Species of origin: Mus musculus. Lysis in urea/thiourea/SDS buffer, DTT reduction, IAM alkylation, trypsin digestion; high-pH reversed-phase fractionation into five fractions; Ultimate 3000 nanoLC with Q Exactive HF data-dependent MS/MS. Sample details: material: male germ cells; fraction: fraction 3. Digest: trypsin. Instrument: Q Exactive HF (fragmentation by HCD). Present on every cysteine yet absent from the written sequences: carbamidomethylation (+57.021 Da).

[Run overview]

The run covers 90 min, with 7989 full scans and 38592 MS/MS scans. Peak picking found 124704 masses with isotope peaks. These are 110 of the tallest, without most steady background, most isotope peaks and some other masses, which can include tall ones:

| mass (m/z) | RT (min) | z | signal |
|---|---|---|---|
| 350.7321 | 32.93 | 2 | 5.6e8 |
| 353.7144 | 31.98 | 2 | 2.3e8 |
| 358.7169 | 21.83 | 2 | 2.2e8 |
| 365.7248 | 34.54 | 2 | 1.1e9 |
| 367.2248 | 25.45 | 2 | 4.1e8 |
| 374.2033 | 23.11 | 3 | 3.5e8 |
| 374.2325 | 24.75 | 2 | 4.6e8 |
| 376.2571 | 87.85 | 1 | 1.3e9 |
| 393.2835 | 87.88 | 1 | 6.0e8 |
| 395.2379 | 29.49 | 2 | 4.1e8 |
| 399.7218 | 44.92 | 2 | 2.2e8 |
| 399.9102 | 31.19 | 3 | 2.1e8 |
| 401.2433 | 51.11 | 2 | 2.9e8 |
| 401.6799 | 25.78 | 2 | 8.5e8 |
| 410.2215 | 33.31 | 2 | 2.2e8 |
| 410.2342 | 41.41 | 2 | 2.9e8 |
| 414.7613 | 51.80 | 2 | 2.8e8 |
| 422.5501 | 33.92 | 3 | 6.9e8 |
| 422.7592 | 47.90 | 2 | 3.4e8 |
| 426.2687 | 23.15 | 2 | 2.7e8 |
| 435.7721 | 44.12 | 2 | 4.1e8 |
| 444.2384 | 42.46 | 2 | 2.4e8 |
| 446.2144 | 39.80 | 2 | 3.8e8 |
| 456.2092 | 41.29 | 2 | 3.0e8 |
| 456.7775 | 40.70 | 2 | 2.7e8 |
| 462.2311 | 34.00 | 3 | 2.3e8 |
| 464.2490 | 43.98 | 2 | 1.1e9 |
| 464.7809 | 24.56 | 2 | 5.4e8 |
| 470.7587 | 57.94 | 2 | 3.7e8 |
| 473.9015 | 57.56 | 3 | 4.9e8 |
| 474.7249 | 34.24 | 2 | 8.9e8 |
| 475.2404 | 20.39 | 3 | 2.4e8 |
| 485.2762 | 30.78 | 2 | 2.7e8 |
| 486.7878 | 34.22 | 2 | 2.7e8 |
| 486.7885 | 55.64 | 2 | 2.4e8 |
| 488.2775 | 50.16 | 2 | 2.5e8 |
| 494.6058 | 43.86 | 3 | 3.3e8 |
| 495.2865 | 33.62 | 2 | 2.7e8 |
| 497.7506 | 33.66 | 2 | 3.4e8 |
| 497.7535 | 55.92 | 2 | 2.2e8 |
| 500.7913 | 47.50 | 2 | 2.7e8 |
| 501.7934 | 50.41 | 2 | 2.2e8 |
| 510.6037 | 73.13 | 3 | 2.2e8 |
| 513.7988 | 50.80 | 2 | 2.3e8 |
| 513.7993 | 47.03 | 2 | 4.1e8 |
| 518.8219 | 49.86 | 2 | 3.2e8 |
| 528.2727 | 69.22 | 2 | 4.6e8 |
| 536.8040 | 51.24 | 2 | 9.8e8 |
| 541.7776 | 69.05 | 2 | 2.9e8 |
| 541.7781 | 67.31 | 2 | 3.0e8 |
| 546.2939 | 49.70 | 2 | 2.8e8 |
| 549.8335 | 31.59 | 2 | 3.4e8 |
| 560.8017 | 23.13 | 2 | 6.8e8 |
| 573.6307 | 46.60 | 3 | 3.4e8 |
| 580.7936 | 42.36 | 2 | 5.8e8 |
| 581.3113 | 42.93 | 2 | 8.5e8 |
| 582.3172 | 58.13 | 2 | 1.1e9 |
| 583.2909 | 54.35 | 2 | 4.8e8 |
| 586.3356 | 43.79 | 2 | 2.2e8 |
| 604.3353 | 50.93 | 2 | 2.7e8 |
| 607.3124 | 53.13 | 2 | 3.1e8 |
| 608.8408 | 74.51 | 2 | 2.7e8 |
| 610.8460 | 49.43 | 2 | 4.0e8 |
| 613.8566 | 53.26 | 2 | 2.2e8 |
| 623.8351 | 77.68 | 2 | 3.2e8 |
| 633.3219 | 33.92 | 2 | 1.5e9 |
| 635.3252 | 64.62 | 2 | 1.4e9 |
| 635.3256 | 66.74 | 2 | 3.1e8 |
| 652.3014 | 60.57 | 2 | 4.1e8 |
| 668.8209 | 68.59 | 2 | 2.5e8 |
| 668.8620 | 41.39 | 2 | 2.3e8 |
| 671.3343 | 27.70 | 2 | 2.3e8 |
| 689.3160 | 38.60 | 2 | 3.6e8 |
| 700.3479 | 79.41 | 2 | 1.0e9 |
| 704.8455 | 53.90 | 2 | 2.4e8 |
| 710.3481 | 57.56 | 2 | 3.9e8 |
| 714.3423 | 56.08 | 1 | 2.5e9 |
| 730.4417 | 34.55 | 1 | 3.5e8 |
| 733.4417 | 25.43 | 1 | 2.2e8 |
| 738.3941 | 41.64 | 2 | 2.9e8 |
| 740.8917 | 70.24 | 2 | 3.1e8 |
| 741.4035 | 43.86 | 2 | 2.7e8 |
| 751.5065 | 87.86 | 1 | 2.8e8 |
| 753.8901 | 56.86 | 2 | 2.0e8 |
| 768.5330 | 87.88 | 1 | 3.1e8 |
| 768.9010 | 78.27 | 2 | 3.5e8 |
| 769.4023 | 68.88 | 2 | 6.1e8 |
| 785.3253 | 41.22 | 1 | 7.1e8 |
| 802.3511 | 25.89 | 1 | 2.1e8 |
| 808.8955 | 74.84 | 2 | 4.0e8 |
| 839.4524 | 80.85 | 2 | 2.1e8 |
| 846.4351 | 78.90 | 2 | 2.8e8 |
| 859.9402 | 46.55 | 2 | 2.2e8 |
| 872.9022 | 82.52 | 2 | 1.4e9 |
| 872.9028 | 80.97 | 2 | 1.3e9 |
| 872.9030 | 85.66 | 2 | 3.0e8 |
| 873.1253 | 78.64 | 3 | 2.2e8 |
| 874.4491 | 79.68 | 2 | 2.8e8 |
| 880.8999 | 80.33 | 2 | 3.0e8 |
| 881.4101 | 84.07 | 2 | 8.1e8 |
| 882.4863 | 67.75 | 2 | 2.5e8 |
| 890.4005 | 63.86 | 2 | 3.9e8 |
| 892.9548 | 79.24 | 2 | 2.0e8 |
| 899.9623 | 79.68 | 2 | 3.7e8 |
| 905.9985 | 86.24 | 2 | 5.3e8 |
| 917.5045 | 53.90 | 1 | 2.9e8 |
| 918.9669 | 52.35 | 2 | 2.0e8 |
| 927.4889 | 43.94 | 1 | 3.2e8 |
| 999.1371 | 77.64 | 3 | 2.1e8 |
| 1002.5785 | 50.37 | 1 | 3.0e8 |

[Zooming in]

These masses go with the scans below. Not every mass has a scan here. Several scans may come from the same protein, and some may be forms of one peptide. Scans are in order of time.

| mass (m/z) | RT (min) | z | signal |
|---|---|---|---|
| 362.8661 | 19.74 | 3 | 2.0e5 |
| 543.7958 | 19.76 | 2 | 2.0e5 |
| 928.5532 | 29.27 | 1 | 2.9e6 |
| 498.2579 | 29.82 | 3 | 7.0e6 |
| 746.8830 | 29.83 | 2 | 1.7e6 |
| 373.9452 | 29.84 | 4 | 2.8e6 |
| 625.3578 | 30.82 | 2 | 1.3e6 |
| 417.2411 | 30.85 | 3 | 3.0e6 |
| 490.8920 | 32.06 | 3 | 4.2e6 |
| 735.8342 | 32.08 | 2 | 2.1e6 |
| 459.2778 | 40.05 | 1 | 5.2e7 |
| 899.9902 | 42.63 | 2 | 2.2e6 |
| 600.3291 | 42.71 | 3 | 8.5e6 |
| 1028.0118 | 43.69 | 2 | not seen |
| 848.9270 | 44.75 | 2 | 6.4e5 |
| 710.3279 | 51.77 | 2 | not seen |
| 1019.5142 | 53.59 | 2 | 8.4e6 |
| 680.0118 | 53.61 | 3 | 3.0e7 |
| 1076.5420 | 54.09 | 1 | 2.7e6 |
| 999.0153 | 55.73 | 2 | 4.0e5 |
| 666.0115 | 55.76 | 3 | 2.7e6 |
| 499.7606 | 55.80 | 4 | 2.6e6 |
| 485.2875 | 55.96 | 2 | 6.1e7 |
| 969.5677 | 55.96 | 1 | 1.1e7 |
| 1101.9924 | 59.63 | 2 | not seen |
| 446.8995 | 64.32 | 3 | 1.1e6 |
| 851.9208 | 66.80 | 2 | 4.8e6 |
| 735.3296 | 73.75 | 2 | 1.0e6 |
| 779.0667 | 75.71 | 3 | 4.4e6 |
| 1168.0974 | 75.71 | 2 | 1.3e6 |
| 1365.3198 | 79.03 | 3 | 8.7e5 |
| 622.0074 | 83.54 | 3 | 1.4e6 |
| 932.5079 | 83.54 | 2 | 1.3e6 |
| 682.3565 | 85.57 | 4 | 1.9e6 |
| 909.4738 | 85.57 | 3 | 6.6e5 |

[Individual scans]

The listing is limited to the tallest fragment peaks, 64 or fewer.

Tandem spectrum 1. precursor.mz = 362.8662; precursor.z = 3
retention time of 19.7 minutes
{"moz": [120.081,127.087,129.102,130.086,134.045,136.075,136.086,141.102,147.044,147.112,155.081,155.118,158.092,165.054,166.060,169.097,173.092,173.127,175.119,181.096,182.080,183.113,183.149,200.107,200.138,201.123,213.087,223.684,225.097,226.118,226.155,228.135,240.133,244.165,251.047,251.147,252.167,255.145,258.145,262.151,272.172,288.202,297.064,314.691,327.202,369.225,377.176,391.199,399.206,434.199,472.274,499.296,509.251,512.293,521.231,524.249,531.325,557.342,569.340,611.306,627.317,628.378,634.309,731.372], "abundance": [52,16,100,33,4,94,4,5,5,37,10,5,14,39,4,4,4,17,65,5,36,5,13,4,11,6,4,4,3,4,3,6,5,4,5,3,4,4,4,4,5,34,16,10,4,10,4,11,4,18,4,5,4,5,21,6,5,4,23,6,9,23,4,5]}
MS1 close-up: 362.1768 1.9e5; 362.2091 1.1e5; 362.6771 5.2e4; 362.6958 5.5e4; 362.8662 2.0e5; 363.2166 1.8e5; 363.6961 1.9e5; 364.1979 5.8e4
Candidate peptides:
1) NLKPLSGSDR (0.99)
Fragment assignments:
| m/z | ion |
|---|---|
| 158.092 | y1-NH3 |
| 175.119 | y1 |
| 200.138 | a2 |
| 228.135 | b2 |
| 327.202 | b6++ |
| 377.176 | y3 |
| 434.199 | y4 |
| 521.231 | y5 |
| 634.309 | y6 |
| 731.372 | y7 |

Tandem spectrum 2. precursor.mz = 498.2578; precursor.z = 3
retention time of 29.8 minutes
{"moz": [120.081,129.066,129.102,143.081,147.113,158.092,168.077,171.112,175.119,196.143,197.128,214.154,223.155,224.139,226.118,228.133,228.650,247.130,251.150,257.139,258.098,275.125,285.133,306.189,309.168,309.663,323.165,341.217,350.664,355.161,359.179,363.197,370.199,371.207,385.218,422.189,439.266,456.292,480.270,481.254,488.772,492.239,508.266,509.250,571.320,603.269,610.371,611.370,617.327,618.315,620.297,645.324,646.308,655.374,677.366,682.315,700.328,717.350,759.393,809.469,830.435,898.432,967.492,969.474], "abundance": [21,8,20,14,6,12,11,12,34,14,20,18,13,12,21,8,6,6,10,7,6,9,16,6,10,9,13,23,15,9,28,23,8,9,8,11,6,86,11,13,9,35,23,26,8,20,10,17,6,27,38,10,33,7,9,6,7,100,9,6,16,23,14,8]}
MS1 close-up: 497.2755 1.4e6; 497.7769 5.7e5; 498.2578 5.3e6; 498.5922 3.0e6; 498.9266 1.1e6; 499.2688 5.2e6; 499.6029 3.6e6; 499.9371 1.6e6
Candidate peptides:
1) QLFHHLPQETSR (0.99)
Fragment assignments:
| m/z | ion |
|---|---|
| 120.081 | immonium F |
| 158.092 | y1-NH3 |
| 175.119 | y1 |
| 214.154 | a2 |
| 223.155 | int(HL-CO) |
| 224.139 | b2-H2O |
| 226.118 | int(PQ) |
| 247.130 | int(HH-CO) |
| 251.150 | int(HL) |
| 257.139 | int(FH-CO) |
| 275.125 | int(HH) |
| 285.133 | int(FH) |
| 323.165 | b5-H2O++ |
| 350.664 | y6-NH3++ |
| 355.161 | int(PQE) |
| 359.179 | y6++ |
| 363.197 | y3 |
| 371.207 | b3-H2O |
| 422.189 | int(FHH) |
| 492.239 | y4 |
| 508.266 | b4-H2O |
| 509.250 | b4-NH3 |
| 603.269 | y5-NH3 |
| 620.297 | y5 |
| 645.324 | b5-H2O |
| 646.308 | b5-NH3 |
| 700.328 | y6-NH3 |
| 717.350 | y6 |
| 759.393 | b6-NH3 |
| 830.435 | y7 |
| 967.492 | y8 |

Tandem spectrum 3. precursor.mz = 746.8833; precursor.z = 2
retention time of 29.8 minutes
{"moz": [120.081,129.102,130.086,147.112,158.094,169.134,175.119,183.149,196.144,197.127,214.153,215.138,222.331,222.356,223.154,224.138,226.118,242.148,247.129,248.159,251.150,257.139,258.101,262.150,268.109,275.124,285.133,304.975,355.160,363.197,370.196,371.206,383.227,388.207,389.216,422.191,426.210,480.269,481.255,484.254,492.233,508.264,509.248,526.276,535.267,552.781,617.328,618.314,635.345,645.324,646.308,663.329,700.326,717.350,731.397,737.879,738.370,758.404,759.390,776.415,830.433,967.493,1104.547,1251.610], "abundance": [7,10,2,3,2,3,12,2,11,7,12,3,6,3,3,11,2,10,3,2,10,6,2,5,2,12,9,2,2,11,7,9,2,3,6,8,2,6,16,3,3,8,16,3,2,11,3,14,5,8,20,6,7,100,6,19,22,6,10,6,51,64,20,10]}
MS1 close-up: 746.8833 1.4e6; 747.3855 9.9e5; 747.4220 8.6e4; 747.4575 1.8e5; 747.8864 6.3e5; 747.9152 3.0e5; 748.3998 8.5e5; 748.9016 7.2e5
Same neutral mass as scan 2, in a different charge state and at about the same time. Recurring here: scan 2's y1, y3, y4, y6, y7 and y8.
Candidate peptides:
1) QLFHHLPQETSR (0.99)
Fragment assignments:
| m/z | ion |
|---|---|
| 120.081 | immonium F |
| 158.094 | y1-NH3 |
| 175.119 | y1 |
| 214.153 | a2 |
| 223.154 | int(HL-CO) |
| 224.138 | b2-H2O |
| 226.118 | int(PQ) |
| 242.148 | b2 |
| 247.129 | int(HH-CO) |
| 251.150 | int(HL) |
| 257.139 | int(FH-CO) |
| 262.150 | y2 |
| 275.124 | int(HH) |
| 285.133 | int(FH) |
| 355.160 | int(PQE) |
| 363.197 | y3 |
| 371.206 | b3-H2O |
| 388.207 | int(HHL) |
| 389.216 | b3 |
| 422.191 | int(FHH) |
| 484.254 | y8++ |
| 492.233 | y4 |
| 508.264 | b4-H2O |
| 509.248 | b4-NH3 |
| 526.276 | b4 |
| 552.781 | y9++ |
| 645.324 | b5-H2O |
| 646.308 | b5-NH3 |
| 663.329 | b5 |
| 700.326 | y6-NH3 |
| 717.350 | y6 |
| 737.879 | p-H2O++ |
| 738.370 | p-NH3++ |
| 758.404 | b6-H2O |
| 759.390 | b6-NH3 |
| 776.415 | b6 |
| 830.433 | y7 |
| 967.493 | y8 |
| 1104.547 | y9 |
| 1251.610 | y10 |

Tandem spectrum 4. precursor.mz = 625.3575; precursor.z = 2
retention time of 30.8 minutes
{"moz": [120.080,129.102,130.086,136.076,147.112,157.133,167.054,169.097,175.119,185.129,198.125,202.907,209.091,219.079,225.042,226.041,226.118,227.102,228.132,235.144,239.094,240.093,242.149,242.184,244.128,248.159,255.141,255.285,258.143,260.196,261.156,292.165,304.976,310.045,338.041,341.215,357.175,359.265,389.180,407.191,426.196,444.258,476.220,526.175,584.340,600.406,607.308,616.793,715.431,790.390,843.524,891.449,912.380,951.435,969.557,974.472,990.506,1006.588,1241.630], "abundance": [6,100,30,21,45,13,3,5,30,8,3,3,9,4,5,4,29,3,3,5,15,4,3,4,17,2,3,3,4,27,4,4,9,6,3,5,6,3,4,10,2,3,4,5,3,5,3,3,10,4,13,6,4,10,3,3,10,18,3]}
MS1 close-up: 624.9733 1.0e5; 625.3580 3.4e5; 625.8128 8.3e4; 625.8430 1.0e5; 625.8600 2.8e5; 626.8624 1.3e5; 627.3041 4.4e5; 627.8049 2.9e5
Candidate peptides:
1) DKYKDIQVLK (0.99)
Fragment assignments:
| m/z | ion |
|---|---|
| 129.102 | y1-H2O |
| 130.086 | y1-NH3 |
| 136.076 | immonium Y |
| 147.112 | y1 |
| 226.118 | b2-H2O |
| 227.102 | b2-NH3 |
| 228.132 | int(QV) |
| 242.149 | int(IQ) |
| 242.184 | y2-H2O |
| 244.128 | b2 |
| 260.196 | y2 |
| 292.165 | int(KY) |
| 341.215 | int(IQV) |
| 357.175 | int(DIQ) |
| 359.265 | y3 |
| 389.180 | b3-H2O |
| 407.191 | b3 |
| 600.406 | y5 |
| 715.431 | y6 |
| 843.524 | y7 |
| 891.449 | b7 |
| 1006.588 | y8 |

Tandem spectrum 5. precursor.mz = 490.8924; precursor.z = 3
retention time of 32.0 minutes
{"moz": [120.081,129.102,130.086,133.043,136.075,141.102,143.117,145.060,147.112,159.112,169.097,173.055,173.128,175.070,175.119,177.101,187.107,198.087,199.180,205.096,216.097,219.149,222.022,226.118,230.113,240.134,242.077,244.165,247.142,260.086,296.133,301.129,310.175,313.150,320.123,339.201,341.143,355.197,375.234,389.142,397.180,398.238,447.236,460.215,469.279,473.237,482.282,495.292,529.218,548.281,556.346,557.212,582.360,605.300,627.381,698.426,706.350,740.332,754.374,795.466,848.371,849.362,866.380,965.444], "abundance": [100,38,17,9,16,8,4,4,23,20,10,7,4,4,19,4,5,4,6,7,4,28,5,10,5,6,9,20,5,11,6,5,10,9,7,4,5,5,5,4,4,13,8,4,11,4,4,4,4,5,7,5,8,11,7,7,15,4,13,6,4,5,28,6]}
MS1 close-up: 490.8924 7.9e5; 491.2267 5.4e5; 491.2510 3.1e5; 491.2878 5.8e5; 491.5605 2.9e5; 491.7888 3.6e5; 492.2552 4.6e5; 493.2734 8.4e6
Candidate peptides:
1) VFGDSVCTGTHYK (0.99)
Fragment assignments:
| m/z | ion |
|---|---|
| 120.081 | immonium F |
| 129.102 | y1-H2O |
| 130.086 | y1-NH3 |
| 133.043 | immonium C(cam) |
| 136.075 | immonium Y |
| 145.060 | int(GD-CO) |
| 147.112 | y1 |
| 159.112 | int(SV-CO) |
| 169.097 | int(SV-H2O) |
| 173.055 | int(GD) |
| 177.101 | int(FG-CO) |
| 187.107 | int(SV) |
| 205.096 | int(FG) |
| 219.149 | a2 |
| 242.077 | int(GDS-H2O) |
| 247.142 | b2 |
| 260.086 | int(GDS) |
| 296.133 | int(GTH) |
| 301.129 | int(HY) |
| 310.175 | y2 |
| 320.123 | int(FGD) |
| 397.180 | int(TGTH) |
| 447.236 | y3 |
| 548.281 | y4 |
| 605.300 | b6 |
| 706.350 | y6 |
| 848.371 | b8-H2O |
| 849.362 | y7-NH3 |
| 866.380 | b8 |
| 965.444 | y8 |

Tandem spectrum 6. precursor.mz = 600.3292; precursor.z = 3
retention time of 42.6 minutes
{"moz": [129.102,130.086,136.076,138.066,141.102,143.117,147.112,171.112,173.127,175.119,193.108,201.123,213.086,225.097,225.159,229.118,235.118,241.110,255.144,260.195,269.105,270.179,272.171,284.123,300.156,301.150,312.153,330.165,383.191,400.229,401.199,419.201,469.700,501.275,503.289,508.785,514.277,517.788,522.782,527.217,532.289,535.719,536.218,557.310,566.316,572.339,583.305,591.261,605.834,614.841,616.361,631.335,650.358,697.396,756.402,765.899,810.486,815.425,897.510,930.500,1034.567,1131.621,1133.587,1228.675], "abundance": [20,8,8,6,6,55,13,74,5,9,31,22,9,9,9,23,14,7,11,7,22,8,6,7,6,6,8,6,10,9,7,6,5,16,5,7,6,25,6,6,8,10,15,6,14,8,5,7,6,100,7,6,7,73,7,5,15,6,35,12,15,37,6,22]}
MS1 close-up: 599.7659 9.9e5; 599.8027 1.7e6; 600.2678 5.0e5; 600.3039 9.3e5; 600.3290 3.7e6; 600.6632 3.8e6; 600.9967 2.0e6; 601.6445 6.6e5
Candidate peptides:
1) VAVETAPPHSLPVTGAPR (0.99)
Fragment assignments:
| m/z | ion |
|---|---|
| 143.117 | a2 |
| 171.112 | b2 |
| 173.127 | int(SL-CO) |
| 175.119 | y1 |
| 201.123 | int(SL) |
| 225.097 | int(HS) |
| 229.118 | int(VE) |
| 235.118 | int(PH) |
| 255.144 | y2-NH3 |
| 270.179 | b3 |
| 272.171 | y2 |
| 300.156 | int(AVE) |
| 312.153 | int(VET-H2O) |
| 330.165 | int(VET) |
| 400.229 | y4 |
| 401.199 | int(AVET) |
| 419.201 | int(PPHS) |
| 501.275 | y5 |
| 508.785 | y10-H2O++ |
| 517.788 | y10++ |
| 532.289 | int(PPHSL) |
| 557.310 | y11-H2O++ |
| 566.316 | y11++ |
| 605.834 | y12-H2O++ |
| 614.841 | y12++ |
| 650.358 | y13++ |
| 697.396 | y7 |
| 756.402 | y15-H2O++ |
| 810.486 | y8 |
| 897.510 | y9 |
| 1034.567 | y10 |
| 1131.621 | y11 |
| 1228.675 | y12 |

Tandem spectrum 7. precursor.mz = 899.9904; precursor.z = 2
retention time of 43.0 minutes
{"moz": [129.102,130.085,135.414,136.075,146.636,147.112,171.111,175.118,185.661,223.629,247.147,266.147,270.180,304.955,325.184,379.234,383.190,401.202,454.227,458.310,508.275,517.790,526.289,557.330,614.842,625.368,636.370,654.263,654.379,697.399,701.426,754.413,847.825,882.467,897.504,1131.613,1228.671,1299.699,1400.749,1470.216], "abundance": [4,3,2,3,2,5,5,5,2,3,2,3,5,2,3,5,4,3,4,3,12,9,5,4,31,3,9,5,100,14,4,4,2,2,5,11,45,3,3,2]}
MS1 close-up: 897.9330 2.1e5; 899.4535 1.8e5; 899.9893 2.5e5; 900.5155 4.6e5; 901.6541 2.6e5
Same neutral mass as scan 6, in a different charge state and at about the same time. The peaks in common include that scan's b3, y1, y7, y9, y10++, y11, y12 and y12++.
Candidate peptides:
1) VAVETAPPHSLPVTGAPR (0.99)
Fragment assignments:
| m/z | ion |
|---|---|
| 171.111 | b2 |
| 175.118 | y1 |
| 266.147 | int(APP) |
| 270.180 | b3 |
| 401.202 | int(AVET) |
| 517.790 | y10++ |
| 614.842 | y12++ |
| 697.399 | y7 |
| 897.504 | y9 |
| 1131.613 | y11 |
| 1228.671 | y12 |
| 1299.699 | y13 |
| 1400.749 | y14 |

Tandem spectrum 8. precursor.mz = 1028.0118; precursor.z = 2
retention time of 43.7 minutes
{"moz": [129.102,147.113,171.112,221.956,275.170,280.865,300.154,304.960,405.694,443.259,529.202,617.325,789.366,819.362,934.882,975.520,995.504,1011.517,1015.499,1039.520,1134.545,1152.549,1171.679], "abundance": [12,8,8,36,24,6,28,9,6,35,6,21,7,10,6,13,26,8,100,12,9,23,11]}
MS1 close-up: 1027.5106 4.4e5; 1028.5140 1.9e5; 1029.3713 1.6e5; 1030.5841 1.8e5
Candidate peptides:
1) LGELTM[+15.9949]QLHPVSDSSPAGAK picked at isotope +1 (0.90)
Fragment assignments:
| m/z | ion |
|---|---|
| 129.102 | y1-H2O |
| 147.113 | y1 |
| 171.112 | b2 |
| 275.170 | y3 |
| 300.154 | b3 |
| 443.259 | y5 |
| 617.325 | y7 |
| 975.520 | b9-CH4SO |
| 1015.499 | y11 |
| 1039.520 | b9 |
| 1134.545 | y12-H2O |
| 1152.549 | y12 |

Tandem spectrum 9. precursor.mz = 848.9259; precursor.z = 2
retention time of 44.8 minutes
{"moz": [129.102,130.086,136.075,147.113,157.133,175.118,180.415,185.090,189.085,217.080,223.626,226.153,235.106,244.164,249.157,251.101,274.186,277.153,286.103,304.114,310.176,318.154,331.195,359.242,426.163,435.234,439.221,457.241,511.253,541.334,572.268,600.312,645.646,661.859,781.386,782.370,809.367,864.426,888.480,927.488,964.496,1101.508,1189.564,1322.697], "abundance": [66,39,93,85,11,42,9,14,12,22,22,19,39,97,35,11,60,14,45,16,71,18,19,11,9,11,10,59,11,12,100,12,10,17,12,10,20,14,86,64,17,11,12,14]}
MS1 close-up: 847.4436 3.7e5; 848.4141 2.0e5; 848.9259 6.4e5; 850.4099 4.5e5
Candidate peptides:
1) SESAPSLHPYSPLSPK (0.99)
Fragment assignments:
| m/z | ion |
|---|---|
| 129.102 | y1-H2O |
| 130.086 | y1-NH3 |
| 136.075 | immonium Y |
| 147.113 | y1 |
| 185.090 | int(PS) |
| 189.085 | a2 |
| 217.080 | b2 |
| 226.153 | y2-H2O |
| 244.164 | y2 |
| 251.101 | int(YS) |
| 286.103 | b3-H2O |
| 304.114 | b3 |
| 331.195 | y3 |
| 435.234 | int(PSLH) |
| 541.334 | y5 |
| 661.859 | y12++ |
| 809.367 | b8 |
| 888.480 | y8 |
| 1322.697 | y12 |

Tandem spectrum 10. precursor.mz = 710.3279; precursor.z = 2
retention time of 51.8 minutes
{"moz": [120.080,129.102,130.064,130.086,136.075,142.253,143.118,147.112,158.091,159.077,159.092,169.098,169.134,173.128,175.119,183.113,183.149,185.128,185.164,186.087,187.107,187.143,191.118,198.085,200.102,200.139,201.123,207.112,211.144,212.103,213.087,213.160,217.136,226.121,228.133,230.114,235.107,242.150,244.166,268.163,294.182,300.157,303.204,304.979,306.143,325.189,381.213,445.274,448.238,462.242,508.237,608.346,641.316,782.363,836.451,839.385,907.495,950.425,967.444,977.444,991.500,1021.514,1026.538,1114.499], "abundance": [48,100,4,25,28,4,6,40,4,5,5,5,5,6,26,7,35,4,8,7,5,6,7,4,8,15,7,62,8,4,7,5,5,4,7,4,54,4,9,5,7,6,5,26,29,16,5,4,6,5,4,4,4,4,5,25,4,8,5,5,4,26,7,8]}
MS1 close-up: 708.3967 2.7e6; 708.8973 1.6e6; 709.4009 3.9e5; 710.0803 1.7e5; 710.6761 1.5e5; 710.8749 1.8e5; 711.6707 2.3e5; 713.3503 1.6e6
Candidate peptides:
1) SFAFQGGSNTEFK (0.99)
Fragment assignments:
| m/z | ion |
|---|---|
| 120.080 | immonium F |
| 129.102 | y1-H2O |
| 130.086 | y1-NH3 |
| 147.112 | y1 |
| 207.112 | a2 |
| 235.107 | b2 |
| 294.182 | y2 |
| 306.143 | b3 |
| 782.363 | y7 |
| 839.385 | y8 |
| 950.425 | y9-NH3 |
| 967.444 | y9 |

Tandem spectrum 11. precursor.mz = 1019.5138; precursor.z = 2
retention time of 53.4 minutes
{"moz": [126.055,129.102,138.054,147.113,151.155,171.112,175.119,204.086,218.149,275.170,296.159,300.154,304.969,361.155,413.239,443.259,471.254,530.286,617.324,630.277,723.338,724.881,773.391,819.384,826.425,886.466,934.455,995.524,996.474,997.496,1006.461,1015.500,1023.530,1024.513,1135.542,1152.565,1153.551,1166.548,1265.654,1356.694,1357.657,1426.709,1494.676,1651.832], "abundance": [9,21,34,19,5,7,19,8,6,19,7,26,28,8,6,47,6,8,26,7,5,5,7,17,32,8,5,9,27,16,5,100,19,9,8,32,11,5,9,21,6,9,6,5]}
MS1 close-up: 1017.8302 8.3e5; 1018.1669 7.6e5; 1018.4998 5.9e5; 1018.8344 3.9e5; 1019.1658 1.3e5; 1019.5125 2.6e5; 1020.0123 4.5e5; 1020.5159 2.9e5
Candidate peptides:
1) LGELTMQLHPVSDSSPAGAK (0.99)
Fragment assignments:
| m/z | ion |
|---|---|
| 129.102 | y1-H2O |
| 147.113 | y1 |
| 171.112 | b2 |
| 218.149 | y2 |
| 275.170 | y3 |
| 300.154 | b3 |
| 361.155 | int(TMQ) |
| 413.239 | b4 |
| 443.259 | y5 |
| 530.286 | y6 |
| 617.324 | y7 |
| 773.391 | b7 |
| 819.384 | y9 |
| 886.466 | b8 |
| 934.455 | y18++ |
| 997.496 | y11-H2O |
| 1015.500 | y11 |
| 1023.530 | b9 |
| 1135.542 | y12-NH3 |
| 1152.565 | y12 |
| 1265.654 | y13 |

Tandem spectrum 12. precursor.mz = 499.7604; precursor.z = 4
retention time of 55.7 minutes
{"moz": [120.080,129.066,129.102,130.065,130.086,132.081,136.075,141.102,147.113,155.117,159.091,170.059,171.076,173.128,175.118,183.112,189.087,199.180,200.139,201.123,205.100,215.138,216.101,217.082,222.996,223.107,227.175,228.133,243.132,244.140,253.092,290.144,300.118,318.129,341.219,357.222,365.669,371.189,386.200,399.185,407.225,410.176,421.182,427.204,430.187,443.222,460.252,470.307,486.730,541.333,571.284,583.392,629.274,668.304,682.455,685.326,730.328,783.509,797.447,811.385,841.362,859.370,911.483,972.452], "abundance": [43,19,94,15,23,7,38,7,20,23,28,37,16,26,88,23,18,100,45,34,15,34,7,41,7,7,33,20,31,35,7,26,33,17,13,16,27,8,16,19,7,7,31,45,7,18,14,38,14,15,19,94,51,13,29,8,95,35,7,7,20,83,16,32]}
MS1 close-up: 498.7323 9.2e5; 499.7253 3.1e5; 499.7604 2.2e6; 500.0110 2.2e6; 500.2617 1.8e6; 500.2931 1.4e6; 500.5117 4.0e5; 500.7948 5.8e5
Candidate peptides:
1) LIKGEAGQNLLETMAHDR (0.99)
Fragment assignments:
| m/z | ion |
|---|---|
| 129.066 | int(AG) |
| 175.118 | y1 |
| 199.180 | a2 |
| 200.139 | int(NL-CO) |
| 205.100 | y3-H2O++ |
| 215.138 | int(LE-CO) |
| 227.175 | b2 |
| 228.133 | int(NL) |
| 243.132 | int(LE) |
| 253.092 | int(HD) |
| 290.144 | y2 |
| 341.219 | int(NLL) |
| 365.669 | y6++ |
| 386.200 | int(KGEA) |
| 410.176 | y3-NH3 |
| 421.182 | y7-H2O++ |
| 427.204 | y3 |
| 430.187 | y7++ |
| 443.222 | y11+++ |
| 486.730 | y8++ |
| 541.333 | b5 |
| 629.274 | y5 |
| 730.328 | y6 |
| 797.447 | b8 |
| 841.362 | y7-H2O |
| 859.370 | y7 |
| 911.483 | b9 |
| 972.452 | y8 |

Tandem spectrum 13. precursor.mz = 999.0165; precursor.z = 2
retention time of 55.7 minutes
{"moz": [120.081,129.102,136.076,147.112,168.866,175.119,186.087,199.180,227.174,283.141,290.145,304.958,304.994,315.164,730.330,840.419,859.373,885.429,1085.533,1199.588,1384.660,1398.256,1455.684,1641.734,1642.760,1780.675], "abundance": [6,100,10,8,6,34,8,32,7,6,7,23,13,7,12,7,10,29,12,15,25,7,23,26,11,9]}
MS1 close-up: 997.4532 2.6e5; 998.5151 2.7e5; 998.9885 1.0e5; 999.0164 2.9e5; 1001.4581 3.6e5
Candidate peptides:
1) LIKGEAGQNLLETMAHDR picked at isotope +1 (0.99)
Fragment assignments:
| m/z | ion |
|---|---|
| 175.119 | y1 |
| 186.087 | int(GQ) |
| 199.180 | a2 |
| 227.174 | b2 |
| 290.145 | y2 |
| 315.164 | int(KGE) |
| 730.330 | y6 |
| 859.373 | y7 |
| 885.429 | y16++ |
| 1085.533 | y9 |
| 1199.588 | y10 |
| 1384.660 | y12 |
| 1455.684 | y13 |
| 1641.734 | y15 |

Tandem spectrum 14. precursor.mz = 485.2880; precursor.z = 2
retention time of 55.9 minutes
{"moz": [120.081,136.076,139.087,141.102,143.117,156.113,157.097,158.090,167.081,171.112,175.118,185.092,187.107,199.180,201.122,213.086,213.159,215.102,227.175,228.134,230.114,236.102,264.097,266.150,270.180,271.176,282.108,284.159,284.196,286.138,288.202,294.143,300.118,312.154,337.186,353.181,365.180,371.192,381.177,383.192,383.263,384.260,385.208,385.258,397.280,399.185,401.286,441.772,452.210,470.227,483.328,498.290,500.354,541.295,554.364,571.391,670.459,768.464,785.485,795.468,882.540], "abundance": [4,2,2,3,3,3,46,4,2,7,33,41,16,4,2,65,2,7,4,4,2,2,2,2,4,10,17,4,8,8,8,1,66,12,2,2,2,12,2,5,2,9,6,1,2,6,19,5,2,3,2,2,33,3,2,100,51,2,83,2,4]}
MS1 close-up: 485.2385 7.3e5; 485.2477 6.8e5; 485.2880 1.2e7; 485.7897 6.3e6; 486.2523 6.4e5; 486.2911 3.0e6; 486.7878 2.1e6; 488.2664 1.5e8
Candidate peptides:
1) SPDVAVLLR (0.99)
Fragment assignments:
| m/z | ion |
|---|---|
| 143.117 | int(VA-CO) |
| 157.097 | a2 |
| 158.090 | y1-NH3 |
| 167.081 | b2-H2O |
| 171.112 | int(VA) |
| 175.118 | y1 |
| 185.092 | b2 |
| 187.107 | int(DV-CO) |
| 199.180 | int(LL-CO) |
| 213.086 | int(PD) |
| 213.159 | int(VL) |
| 215.102 | int(DV) |
| 227.175 | int(LL) |
| 270.180 | int(VAV) |
| 271.176 | y2-NH3 |
| 282.108 | b3-H2O |
| 284.196 | int(AVL) |
| 286.138 | int(DVA) |
| 288.202 | y2 |
| 300.118 | b3 |
| 312.154 | int(PDV) |
| 371.192 | a4 |
| 381.177 | b4-H2O |
| 383.192 | int(PDVA) |
| 383.263 | int(VAVL) |
| 384.260 | y3-NH3 |
| 385.208 | int(DVAV) |
| 397.280 | int(AVLL) |
| 399.185 | b4 |
| 401.286 | y3 |
| 441.772 | y8++ |
| 452.210 | b5-H2O |
| 470.227 | b5 |
| 483.328 | y4-NH3 |
| 500.354 | y4 |
| 554.364 | y5-NH3 |
| 571.391 | y5 |
| 670.459 | y6 |
| 768.464 | y7-NH3 |
| 785.485 | y7 |
| 882.540 | y8 |

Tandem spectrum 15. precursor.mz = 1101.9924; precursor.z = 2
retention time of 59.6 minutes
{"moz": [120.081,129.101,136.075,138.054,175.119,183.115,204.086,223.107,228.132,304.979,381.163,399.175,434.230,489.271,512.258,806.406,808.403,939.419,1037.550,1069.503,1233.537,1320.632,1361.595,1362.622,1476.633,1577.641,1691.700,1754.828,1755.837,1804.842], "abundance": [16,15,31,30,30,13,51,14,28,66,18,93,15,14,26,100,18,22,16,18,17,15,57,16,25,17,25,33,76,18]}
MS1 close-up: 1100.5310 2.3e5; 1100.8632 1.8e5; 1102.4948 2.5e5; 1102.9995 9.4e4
Candidate peptides:
1) FNHLNTN[+0.9840]QFFASSMEGTTR (0.85)
Fragment assignments:
| m/z | ion |
|---|---|
| 120.081 | immonium F |
| 175.119 | y1 |
| 381.163 | b3-H2O |
| 399.175 | b3 |
| 434.230 | y4 |
| 512.258 | b4 |
| 939.419 | y9 |
| 1233.537 | y11 |
| 1361.595 | y12 |
| 1476.633 | y13 |
| 1691.700 | y15 |
| 1804.842 | y16 |

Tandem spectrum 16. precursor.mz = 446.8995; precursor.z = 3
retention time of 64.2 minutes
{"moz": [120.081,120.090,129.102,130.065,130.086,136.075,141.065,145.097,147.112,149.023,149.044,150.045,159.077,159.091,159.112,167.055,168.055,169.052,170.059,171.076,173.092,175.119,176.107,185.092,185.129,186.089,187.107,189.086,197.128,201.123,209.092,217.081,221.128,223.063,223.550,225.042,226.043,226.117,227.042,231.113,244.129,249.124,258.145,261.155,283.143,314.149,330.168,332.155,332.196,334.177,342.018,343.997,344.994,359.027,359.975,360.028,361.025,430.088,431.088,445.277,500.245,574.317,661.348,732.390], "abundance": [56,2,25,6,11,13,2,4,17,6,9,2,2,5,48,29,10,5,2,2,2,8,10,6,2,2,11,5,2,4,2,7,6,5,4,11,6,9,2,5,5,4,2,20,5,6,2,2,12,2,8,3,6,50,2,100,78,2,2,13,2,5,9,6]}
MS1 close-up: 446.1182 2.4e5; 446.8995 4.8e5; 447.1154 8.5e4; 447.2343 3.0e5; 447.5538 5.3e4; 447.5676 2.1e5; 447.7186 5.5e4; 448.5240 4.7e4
Candidate peptides:
1) SVFTTAASELANK (0.99)
Fragment assignments:
| m/z | ion |
|---|---|
| 120.081 | immonium F |
| 129.102 | y1-H2O |
| 130.086 | y1-NH3 |
| 147.112 | y1 |
| 159.112 | a2 |
| 187.107 | b2 |
| 244.129 | y2-NH3 |
| 261.155 | y2 |
| 330.168 | int(SEL) |
| 332.196 | y3 |
| 334.177 | b3 |
| 445.277 | y4 |
| 574.317 | y5 |
| 661.348 | y6 |
| 732.390 | y7 |

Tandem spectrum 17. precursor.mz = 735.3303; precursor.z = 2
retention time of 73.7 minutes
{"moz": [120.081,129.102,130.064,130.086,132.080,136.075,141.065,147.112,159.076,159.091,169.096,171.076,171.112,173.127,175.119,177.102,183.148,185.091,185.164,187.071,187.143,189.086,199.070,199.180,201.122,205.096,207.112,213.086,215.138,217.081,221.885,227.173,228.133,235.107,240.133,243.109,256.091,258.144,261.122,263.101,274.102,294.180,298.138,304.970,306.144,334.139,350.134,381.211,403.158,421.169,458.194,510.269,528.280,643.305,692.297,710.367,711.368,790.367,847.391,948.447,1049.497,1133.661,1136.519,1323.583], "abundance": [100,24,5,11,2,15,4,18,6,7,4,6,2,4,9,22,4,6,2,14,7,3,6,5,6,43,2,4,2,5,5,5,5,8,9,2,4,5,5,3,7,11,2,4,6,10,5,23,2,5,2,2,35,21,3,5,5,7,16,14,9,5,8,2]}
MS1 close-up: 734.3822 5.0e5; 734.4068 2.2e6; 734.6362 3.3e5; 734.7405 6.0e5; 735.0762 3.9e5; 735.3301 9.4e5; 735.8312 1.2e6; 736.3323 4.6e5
Candidate peptides:
1) FGESTTGFN[+0.9840]FSFK (0.99)
Fragment assignments:
| m/z | ion |
|---|---|
| 120.081 | immonium F |
| 129.102 | y1-H2O |
| 130.086 | y1-NH3 |
| 141.065 | int(TG-H2O) |
| 147.112 | y1 |
| 159.076 | int(TG) |
| 171.076 | int(ST-H2O) |
| 177.102 | a2 |
| 187.071 | int(GE) |
| 189.086 | int(ST) |
| 199.070 | int(ES-H2O) |
| 205.096 | b2 |
| 207.112 | int(FS-CO) |
| 217.081 | int(ES) |
| 235.107 | int(FS) |
| 256.091 | int(GES-H2O) |
| 263.101 | int(FN[+0.9840]) |
| 274.102 | int(GES) |
| 294.180 | y2 |
| 306.144 | a3 |
| 334.139 | b3 |
| 350.134 | int(N[+0.9840]FS) |
| 381.211 | y3 |
| 403.158 | b4-H2O |
| 421.169 | b4 |
| 510.269 | y4-H2O |
| 528.280 | y4 |
| 643.305 | y5 |
| 790.367 | y6 |
| 847.391 | y7 |
| 948.447 | y8 |
| 1049.497 | y9 |
| 1136.519 | y10 |

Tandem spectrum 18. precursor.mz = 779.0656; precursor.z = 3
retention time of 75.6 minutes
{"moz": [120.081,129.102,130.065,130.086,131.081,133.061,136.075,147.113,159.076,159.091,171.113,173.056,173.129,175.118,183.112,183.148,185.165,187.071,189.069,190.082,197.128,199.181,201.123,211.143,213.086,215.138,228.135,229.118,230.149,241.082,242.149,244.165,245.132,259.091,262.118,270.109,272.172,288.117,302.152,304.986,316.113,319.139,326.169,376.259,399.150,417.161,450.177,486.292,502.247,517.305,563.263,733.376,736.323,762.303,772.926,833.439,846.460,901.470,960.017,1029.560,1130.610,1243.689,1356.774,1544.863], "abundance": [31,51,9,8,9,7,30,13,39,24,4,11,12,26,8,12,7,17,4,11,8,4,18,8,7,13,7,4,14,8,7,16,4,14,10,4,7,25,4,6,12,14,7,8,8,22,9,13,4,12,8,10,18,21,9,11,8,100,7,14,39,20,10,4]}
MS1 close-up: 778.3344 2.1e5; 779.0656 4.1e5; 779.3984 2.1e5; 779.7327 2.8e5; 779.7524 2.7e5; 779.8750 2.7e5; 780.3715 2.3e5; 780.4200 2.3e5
Candidate peptides:
1) TGEEINFGMLITKPASEGATLR (0.99)
Fragment assignments:
| m/z | ion |
|---|---|
| 120.081 | immonium F |
| 131.081 | a2 |
| 159.076 | b2 |
| 175.118 | y1 |
| 187.071 | int(GE) |
| 189.069 | int(GM) |
| 197.128 | int(IT-H2O) |
| 215.138 | int(IT) |
| 228.135 | int(IN) |
| 230.149 | int(TK) |
| 241.082 | int(EE-H2O) |
| 245.132 | int(ML) |
| 259.091 | int(EE) |
| 262.118 | int(NF) |
| 270.109 | b3-H2O |
| 288.117 | b3 |
| 302.152 | int(GML) |
| 316.113 | int(GEE) |
| 319.139 | int(NFG) |
| 399.150 | b4-H2O |
| 417.161 | b4 |
| 450.177 | int(NFGM) |
| 517.305 | y5 |
| 733.376 | y7 |
| 772.926 | y15++ |
| 846.460 | y16++ |
| 901.470 | y9 |
| 960.017 | y18++ |
| 1029.560 | y10 |
| 1130.610 | y11 |
| 1243.689 | y12 |
| 1356.774 | y13 |
| 1544.863 | y15 |

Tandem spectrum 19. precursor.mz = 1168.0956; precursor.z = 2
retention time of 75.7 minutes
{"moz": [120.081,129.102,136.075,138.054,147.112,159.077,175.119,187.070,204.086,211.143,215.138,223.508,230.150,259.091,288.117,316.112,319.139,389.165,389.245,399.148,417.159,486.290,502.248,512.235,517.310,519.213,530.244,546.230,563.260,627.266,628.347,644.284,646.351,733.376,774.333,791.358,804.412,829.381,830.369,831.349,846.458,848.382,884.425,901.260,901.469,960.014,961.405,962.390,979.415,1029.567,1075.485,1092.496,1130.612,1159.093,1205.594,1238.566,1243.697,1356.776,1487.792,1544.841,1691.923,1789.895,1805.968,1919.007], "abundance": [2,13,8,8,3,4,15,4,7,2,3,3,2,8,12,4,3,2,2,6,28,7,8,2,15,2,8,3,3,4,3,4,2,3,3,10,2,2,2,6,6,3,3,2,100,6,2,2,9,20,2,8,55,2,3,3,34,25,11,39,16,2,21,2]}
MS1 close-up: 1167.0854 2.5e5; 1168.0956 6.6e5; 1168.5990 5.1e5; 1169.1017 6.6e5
The same neutral mass as scan 18, in a different charge state and at about the same time. The peaks in common include that scan's y9, y10, y11, y12, y13, y15, y16++ and y18++.
Candidate peptides:
1) TGEEINFGMLITKPASEGATLR (0.99)
Fragment assignments:
| m/z | ion |
|---|---|
| 120.081 | immonium F |
| 159.077 | b2 |
| 175.119 | y1 |
| 187.070 | int(GE) |
| 215.138 | int(IT) |
| 230.150 | int(TK) |
| 259.091 | int(EE) |
| 288.117 | b3 |
| 316.112 | int(GEE) |
| 319.139 | int(NFG) |
| 389.165 | a4 |
| 389.245 | y3 |
| 399.148 | b4-H2O |
| 417.159 | b4 |
| 502.248 | a5 |
| 512.235 | b5-H2O |
| 517.310 | y5 |
| 530.244 | b5 |
| 627.266 | b6-NH3 |
| 628.347 | y6-H2O |
| 644.284 | b6 |
| 646.351 | y6 |
| 733.376 | y7 |
| 774.333 | b7-NH3 |
| 791.358 | b7 |
| 804.412 | y8 |
| 830.369 | b8-H2O |
| 831.349 | b8-NH3 |
| 846.458 | y16++ |
| 848.382 | b8 |
| 901.469 | y9 |
| 960.014 | y18++ |
| 961.405 | b9-H2O |
| 962.390 | b9-NH3 |
| 979.415 | b9 |
| 1029.567 | y10 |
| 1075.485 | b10-NH3 |
| 1092.496 | b10 |
| 1130.612 | y11 |
| 1159.093 | p-H2O++ |
| 1205.594 | b11 |
| 1243.697 | y12 |
| 1356.776 | y13 |
| 1544.841 | y15 |
| 1691.923 | y16 |
| 1805.968 | y17 |
| 1919.007 | y18 |

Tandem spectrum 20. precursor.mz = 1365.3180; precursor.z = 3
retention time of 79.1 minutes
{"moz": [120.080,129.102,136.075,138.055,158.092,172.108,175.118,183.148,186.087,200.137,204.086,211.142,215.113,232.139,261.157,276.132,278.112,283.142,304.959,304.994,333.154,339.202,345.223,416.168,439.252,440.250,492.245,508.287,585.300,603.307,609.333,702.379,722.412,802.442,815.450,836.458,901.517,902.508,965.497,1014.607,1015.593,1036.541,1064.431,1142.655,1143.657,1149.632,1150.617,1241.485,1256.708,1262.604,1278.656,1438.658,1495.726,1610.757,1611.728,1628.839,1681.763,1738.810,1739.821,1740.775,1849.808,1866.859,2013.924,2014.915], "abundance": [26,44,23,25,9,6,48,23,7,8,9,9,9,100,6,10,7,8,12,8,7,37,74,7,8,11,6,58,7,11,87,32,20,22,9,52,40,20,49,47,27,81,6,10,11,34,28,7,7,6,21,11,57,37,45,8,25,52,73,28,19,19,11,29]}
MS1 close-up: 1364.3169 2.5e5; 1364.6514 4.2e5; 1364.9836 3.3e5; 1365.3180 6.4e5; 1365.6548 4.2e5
Candidate peptides:
1) KAPIQTYVLGANNEETANYFQGADGCELAENITYLGR picked at isotope +3 (0.95)
Fragment assignments:
| m/z | ion |
|---|---|
| 120.080 | immonium F |
| 136.075 | immonium Y |
| 158.092 | y1-NH3 |
| 175.118 | y1 |
| 183.148 | int(PI-CO) |
| 186.087 | int(AN) |
| 200.137 | b2 |
| 211.142 | int(PI) |
| 215.113 | y2-NH3 |
| 232.139 | y2 |
| 261.157 | b5-NH3++ |
| 276.132 | int(FQ) |
| 278.112 | int(NY) |
| 333.154 | int(FQG) |
| 339.202 | int(PIQ) |
| 345.223 | y3 |
| 440.250 | int(PIQT) |
| 492.245 | int(QTYV) |
| 508.287 | y4 |
| 603.307 | int(PIQTY) |
| 609.333 | y5 |
| 702.379 | int(PIQTYV) |
| 722.412 | y6 |
| 802.442 | b7 |
| 836.458 | y7 |
| 901.517 | b8 |
| 965.497 | y8 |
| 1014.607 | b9 |
| 1036.541 | y9 |
| 1142.655 | b11 |
| 1143.657 | b11 13C |
| 1149.632 | y10 |
| 1256.708 | b12 |
| 1278.656 | y11 |
| 1495.726 | y13 |
| 1610.757 | y14 |
| 1628.839 | b15 |
| 1681.763 | y15 |
| 1738.810 | y16 |
| 1739.821 | y16 13C |
| 1849.808 | y17-NH3 |
| 1866.859 | y17 |
| 2013.924 | y18 |
| 2014.915 | y18 13C |

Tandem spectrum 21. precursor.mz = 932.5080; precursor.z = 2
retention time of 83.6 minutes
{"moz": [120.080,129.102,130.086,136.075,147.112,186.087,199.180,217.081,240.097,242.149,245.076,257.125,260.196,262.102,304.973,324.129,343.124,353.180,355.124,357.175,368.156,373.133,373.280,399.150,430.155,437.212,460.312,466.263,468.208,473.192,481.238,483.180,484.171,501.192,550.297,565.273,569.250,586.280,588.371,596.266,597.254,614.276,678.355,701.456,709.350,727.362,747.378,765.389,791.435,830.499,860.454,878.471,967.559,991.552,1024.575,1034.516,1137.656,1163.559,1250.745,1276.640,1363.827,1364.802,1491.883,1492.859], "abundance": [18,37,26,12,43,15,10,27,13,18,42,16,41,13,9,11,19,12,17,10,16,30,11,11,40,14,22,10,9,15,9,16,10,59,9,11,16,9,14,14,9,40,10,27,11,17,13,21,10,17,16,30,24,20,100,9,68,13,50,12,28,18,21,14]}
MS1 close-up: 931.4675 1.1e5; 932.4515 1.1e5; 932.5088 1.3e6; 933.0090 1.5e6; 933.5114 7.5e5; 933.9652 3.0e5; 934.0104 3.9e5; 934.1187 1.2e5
Candidate peptides:
1) DEQGALLLGHELQSLLK (0.99)
Fragment assignments:
| m/z | ion |
|---|---|
| 129.102 | y1-H2O |
| 130.086 | y1-NH3 |
| 147.112 | y1 |
| 186.087 | int(QG) |
| 217.081 | a2 |
| 242.149 | int(LQ) |
| 245.076 | b2 |
| 257.125 | int(QGA) |
| 260.196 | y2 |
| 324.129 | int(GHE) |
| 355.124 | b3-H2O |
| 373.133 | b3 |
| 373.280 | y3 |
| 430.155 | b4 |
| 437.212 | int(LGHE) |
| 460.312 | y4 |
| 483.180 | b5-H2O |
| 484.171 | b5-NH3 |
| 501.192 | b5 |
| 586.280 | a6 |
| 588.371 | y5 |
| 596.266 | b6-H2O |
| 597.254 | b6-NH3 |
| 614.276 | b6 |
| 701.456 | y6 |
| 709.350 | b7-H2O |
| 727.362 | b7 |
| 830.499 | y7 |
| 967.559 | y8 |
| 1024.575 | y9 |
| 1034.516 | b10 |
| 1137.656 | y10 |
| 1163.559 | b11 |
| 1250.745 | y11 |
| 1276.640 | b12 |
| 1363.827 | y12 |
| 1491.883 | y14 |

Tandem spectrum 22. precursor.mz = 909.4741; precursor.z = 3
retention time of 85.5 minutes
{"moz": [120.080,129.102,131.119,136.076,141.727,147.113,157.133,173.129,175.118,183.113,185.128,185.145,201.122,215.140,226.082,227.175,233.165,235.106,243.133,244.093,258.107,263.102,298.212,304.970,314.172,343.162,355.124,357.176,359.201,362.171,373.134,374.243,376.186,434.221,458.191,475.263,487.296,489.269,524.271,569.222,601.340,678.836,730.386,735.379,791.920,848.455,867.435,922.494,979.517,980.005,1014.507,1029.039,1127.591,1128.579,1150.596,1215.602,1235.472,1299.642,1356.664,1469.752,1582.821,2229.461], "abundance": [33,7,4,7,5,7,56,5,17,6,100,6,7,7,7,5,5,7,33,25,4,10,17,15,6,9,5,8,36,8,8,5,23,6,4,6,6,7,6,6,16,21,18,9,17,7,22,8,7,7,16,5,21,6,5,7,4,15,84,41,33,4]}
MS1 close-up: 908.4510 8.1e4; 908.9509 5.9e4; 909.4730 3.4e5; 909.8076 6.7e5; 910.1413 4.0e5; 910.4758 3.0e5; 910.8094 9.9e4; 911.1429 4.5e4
Candidate peptides:
1) LALENEVDFILLGGDLFHENKPSR (0.99)
Fragment assignments:
| m/z | ion |
|---|---|
| 120.080 | immonium F |
| 157.133 | a2 |
| 175.118 | y1 |
| 185.128 | b2 |
| 215.140 | int(LE-CO) |
| 226.082 | int(EN-H2O) |
| 227.175 | int(IL) |
| 235.106 | int(DF-CO) |
| 243.133 | int(LE) |
| 244.093 | int(EN) |
| 263.102 | int(DF) |
| 298.212 | b3 |
| 314.172 | int(ALE) |
| 343.162 | int(NEV) |
| 355.124 | int(ENE-H2O) |
| 357.176 | y6-NH3++ |
| 359.201 | y3 |
| 362.171 | int(VDF) |
| 373.134 | int(ENE) |
| 374.243 | int(FIL) |
| 376.186 | int(DFI) |
| 434.221 | y7++ |
| 487.296 | y4 |
| 489.269 | int(DFIL) |
| 524.271 | b5-NH3 |
| 601.340 | y5 |
| 678.836 | y12++ |
| 730.386 | y6 |
| 735.379 | y13++ |
| 791.920 | y14++ |
| 848.455 | y15++ |
| 867.435 | y7 |
| 979.517 | y17++ |
| 1014.507 | y8 |
| 1029.039 | y18++ |
| 1127.591 | y9 |
| 1150.596 | y20++ |
| 1299.642 | y11 |
| 1356.664 | y12 |
| 1469.752 | y13 |
| 1582.821 | y14 |

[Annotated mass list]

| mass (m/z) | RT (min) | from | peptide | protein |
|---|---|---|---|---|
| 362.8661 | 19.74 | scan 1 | NLKPLSGSDR | Ranbp2 |
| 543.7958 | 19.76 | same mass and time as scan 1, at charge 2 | NLKPLSGSDR | Ranbp2 |
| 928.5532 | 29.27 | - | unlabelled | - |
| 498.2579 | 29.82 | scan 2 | QLFHHLPQETSR | Ranbp2 |
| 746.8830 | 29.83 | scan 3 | QLFHHLPQETSR | Ranbp2 |
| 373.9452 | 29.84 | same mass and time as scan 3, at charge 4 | QLFHHLPQETSR | Ranbp2 |
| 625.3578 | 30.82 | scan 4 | DKYKDIQVLK | Ttc27 |
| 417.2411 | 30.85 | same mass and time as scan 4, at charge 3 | DKYKDIQVLK | Ttc27 |
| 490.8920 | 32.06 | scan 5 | VFGDSVCTGTHYK | Radil |
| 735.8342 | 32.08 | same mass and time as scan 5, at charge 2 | VFGDSVCTGTHYK | Radil |
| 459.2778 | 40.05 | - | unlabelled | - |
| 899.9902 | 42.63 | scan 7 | VAVETAPPHSLPVTGAPR | Radil |
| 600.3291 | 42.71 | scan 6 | VAVETAPPHSLPVTGAPR | Radil |
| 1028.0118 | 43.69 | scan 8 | LGELTM[+15.9949]QLHPVSDSSPAGAK picked at isotope +1 | Bacc1 |
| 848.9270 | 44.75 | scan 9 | SESAPSLHPYSPLSPK | Ppp1r13l |
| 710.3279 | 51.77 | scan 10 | SFAFQGGSNTEFK | Ranbp2 |
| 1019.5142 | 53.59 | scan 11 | LGELTMQLHPVSDSSPAGAK | Bacc1 |
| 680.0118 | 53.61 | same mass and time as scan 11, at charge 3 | LGELTMQLHPVSDSSPAGAK | Bacc1 |
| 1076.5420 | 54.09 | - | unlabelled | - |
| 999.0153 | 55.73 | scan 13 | LIKGEAGQNLLETMAHDR picked at isotope +1 | Ranbp2 |
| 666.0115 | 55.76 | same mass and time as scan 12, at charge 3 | LIKGEAGQNLLETMAHDR | Ranbp2 |
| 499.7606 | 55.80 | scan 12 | LIKGEAGQNLLETMAHDR | Ranbp2 |
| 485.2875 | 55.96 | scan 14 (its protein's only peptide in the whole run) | SPDVAVLLR | Ddb2 (rests on one peptide) |
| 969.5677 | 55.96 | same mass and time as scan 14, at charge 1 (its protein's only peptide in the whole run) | SPDVAVLLR | Ddb2 (rests on one peptide) |
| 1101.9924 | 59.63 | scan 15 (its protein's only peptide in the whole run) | FNHLNTN[+0.9840]QFFASSMEGTTR | Ddb2 (rests on one peptide) |
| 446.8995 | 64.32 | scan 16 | SVFTTAASELANK | Ranbp2 |
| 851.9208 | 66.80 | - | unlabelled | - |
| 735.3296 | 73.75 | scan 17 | FGESTTGFN[+0.9840]FSFK | Ranbp2 |
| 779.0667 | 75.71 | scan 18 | TGEEINFGMLITKPASEGATLR | Mre11 |
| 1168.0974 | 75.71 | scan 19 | TGEEINFGMLITKPASEGATLR | Mre11 |
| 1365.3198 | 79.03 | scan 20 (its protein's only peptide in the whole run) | KAPIQTYVLGANNEETANYFQGADGCELAENITYLGR picked at isotope +3 | Cwf19l1 (rests on one peptide) |
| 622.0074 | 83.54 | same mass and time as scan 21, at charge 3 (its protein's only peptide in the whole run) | DEQGALLLGHELQSLLK | Hmgxb4 (rests on one peptide) |
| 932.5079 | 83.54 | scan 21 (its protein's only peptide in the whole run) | DEQGALLLGHELQSLLK | Hmgxb4 (rests on one peptide) |
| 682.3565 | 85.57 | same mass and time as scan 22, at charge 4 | LALENEVDFILLGGDLFHENKPSR | Mre11 |
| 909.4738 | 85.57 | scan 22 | LALENEVDFILLGGDLFHENKPSR | Mre11 |

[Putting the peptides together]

- Scans 1, 2, 3, 10, 12, 13, 16 and 17: 6 peptides of E3 SUMO-protein ligase RanBP2 (Ranbp2, Q9ERU9). These scans cover residues 333-350, 459-470, 1134-1146, 1706-1718, 1931-1940 and 2097-2109 of its 3053 residues.
- Scans 5, 6 and 7: 2 peptides of Ras-associating and dilute domain-containing protein (Radil, Q69Z89). These scans cover residues 96-108 and 881-898 of its 1099 residues.
- Scans 14 and 15: 2 peptides of DNA damage-binding protein 2 (Ddb2, Q99J79). These scans cover residues 12-20 and 164-182 of its 432 residues.
- Scans 18, 19 and 22: 2 peptides of Double-strand break repair protein MRE11 (Mre11, Q61216). These scans cover residues 46-69 and 408-429 of its 706 residues.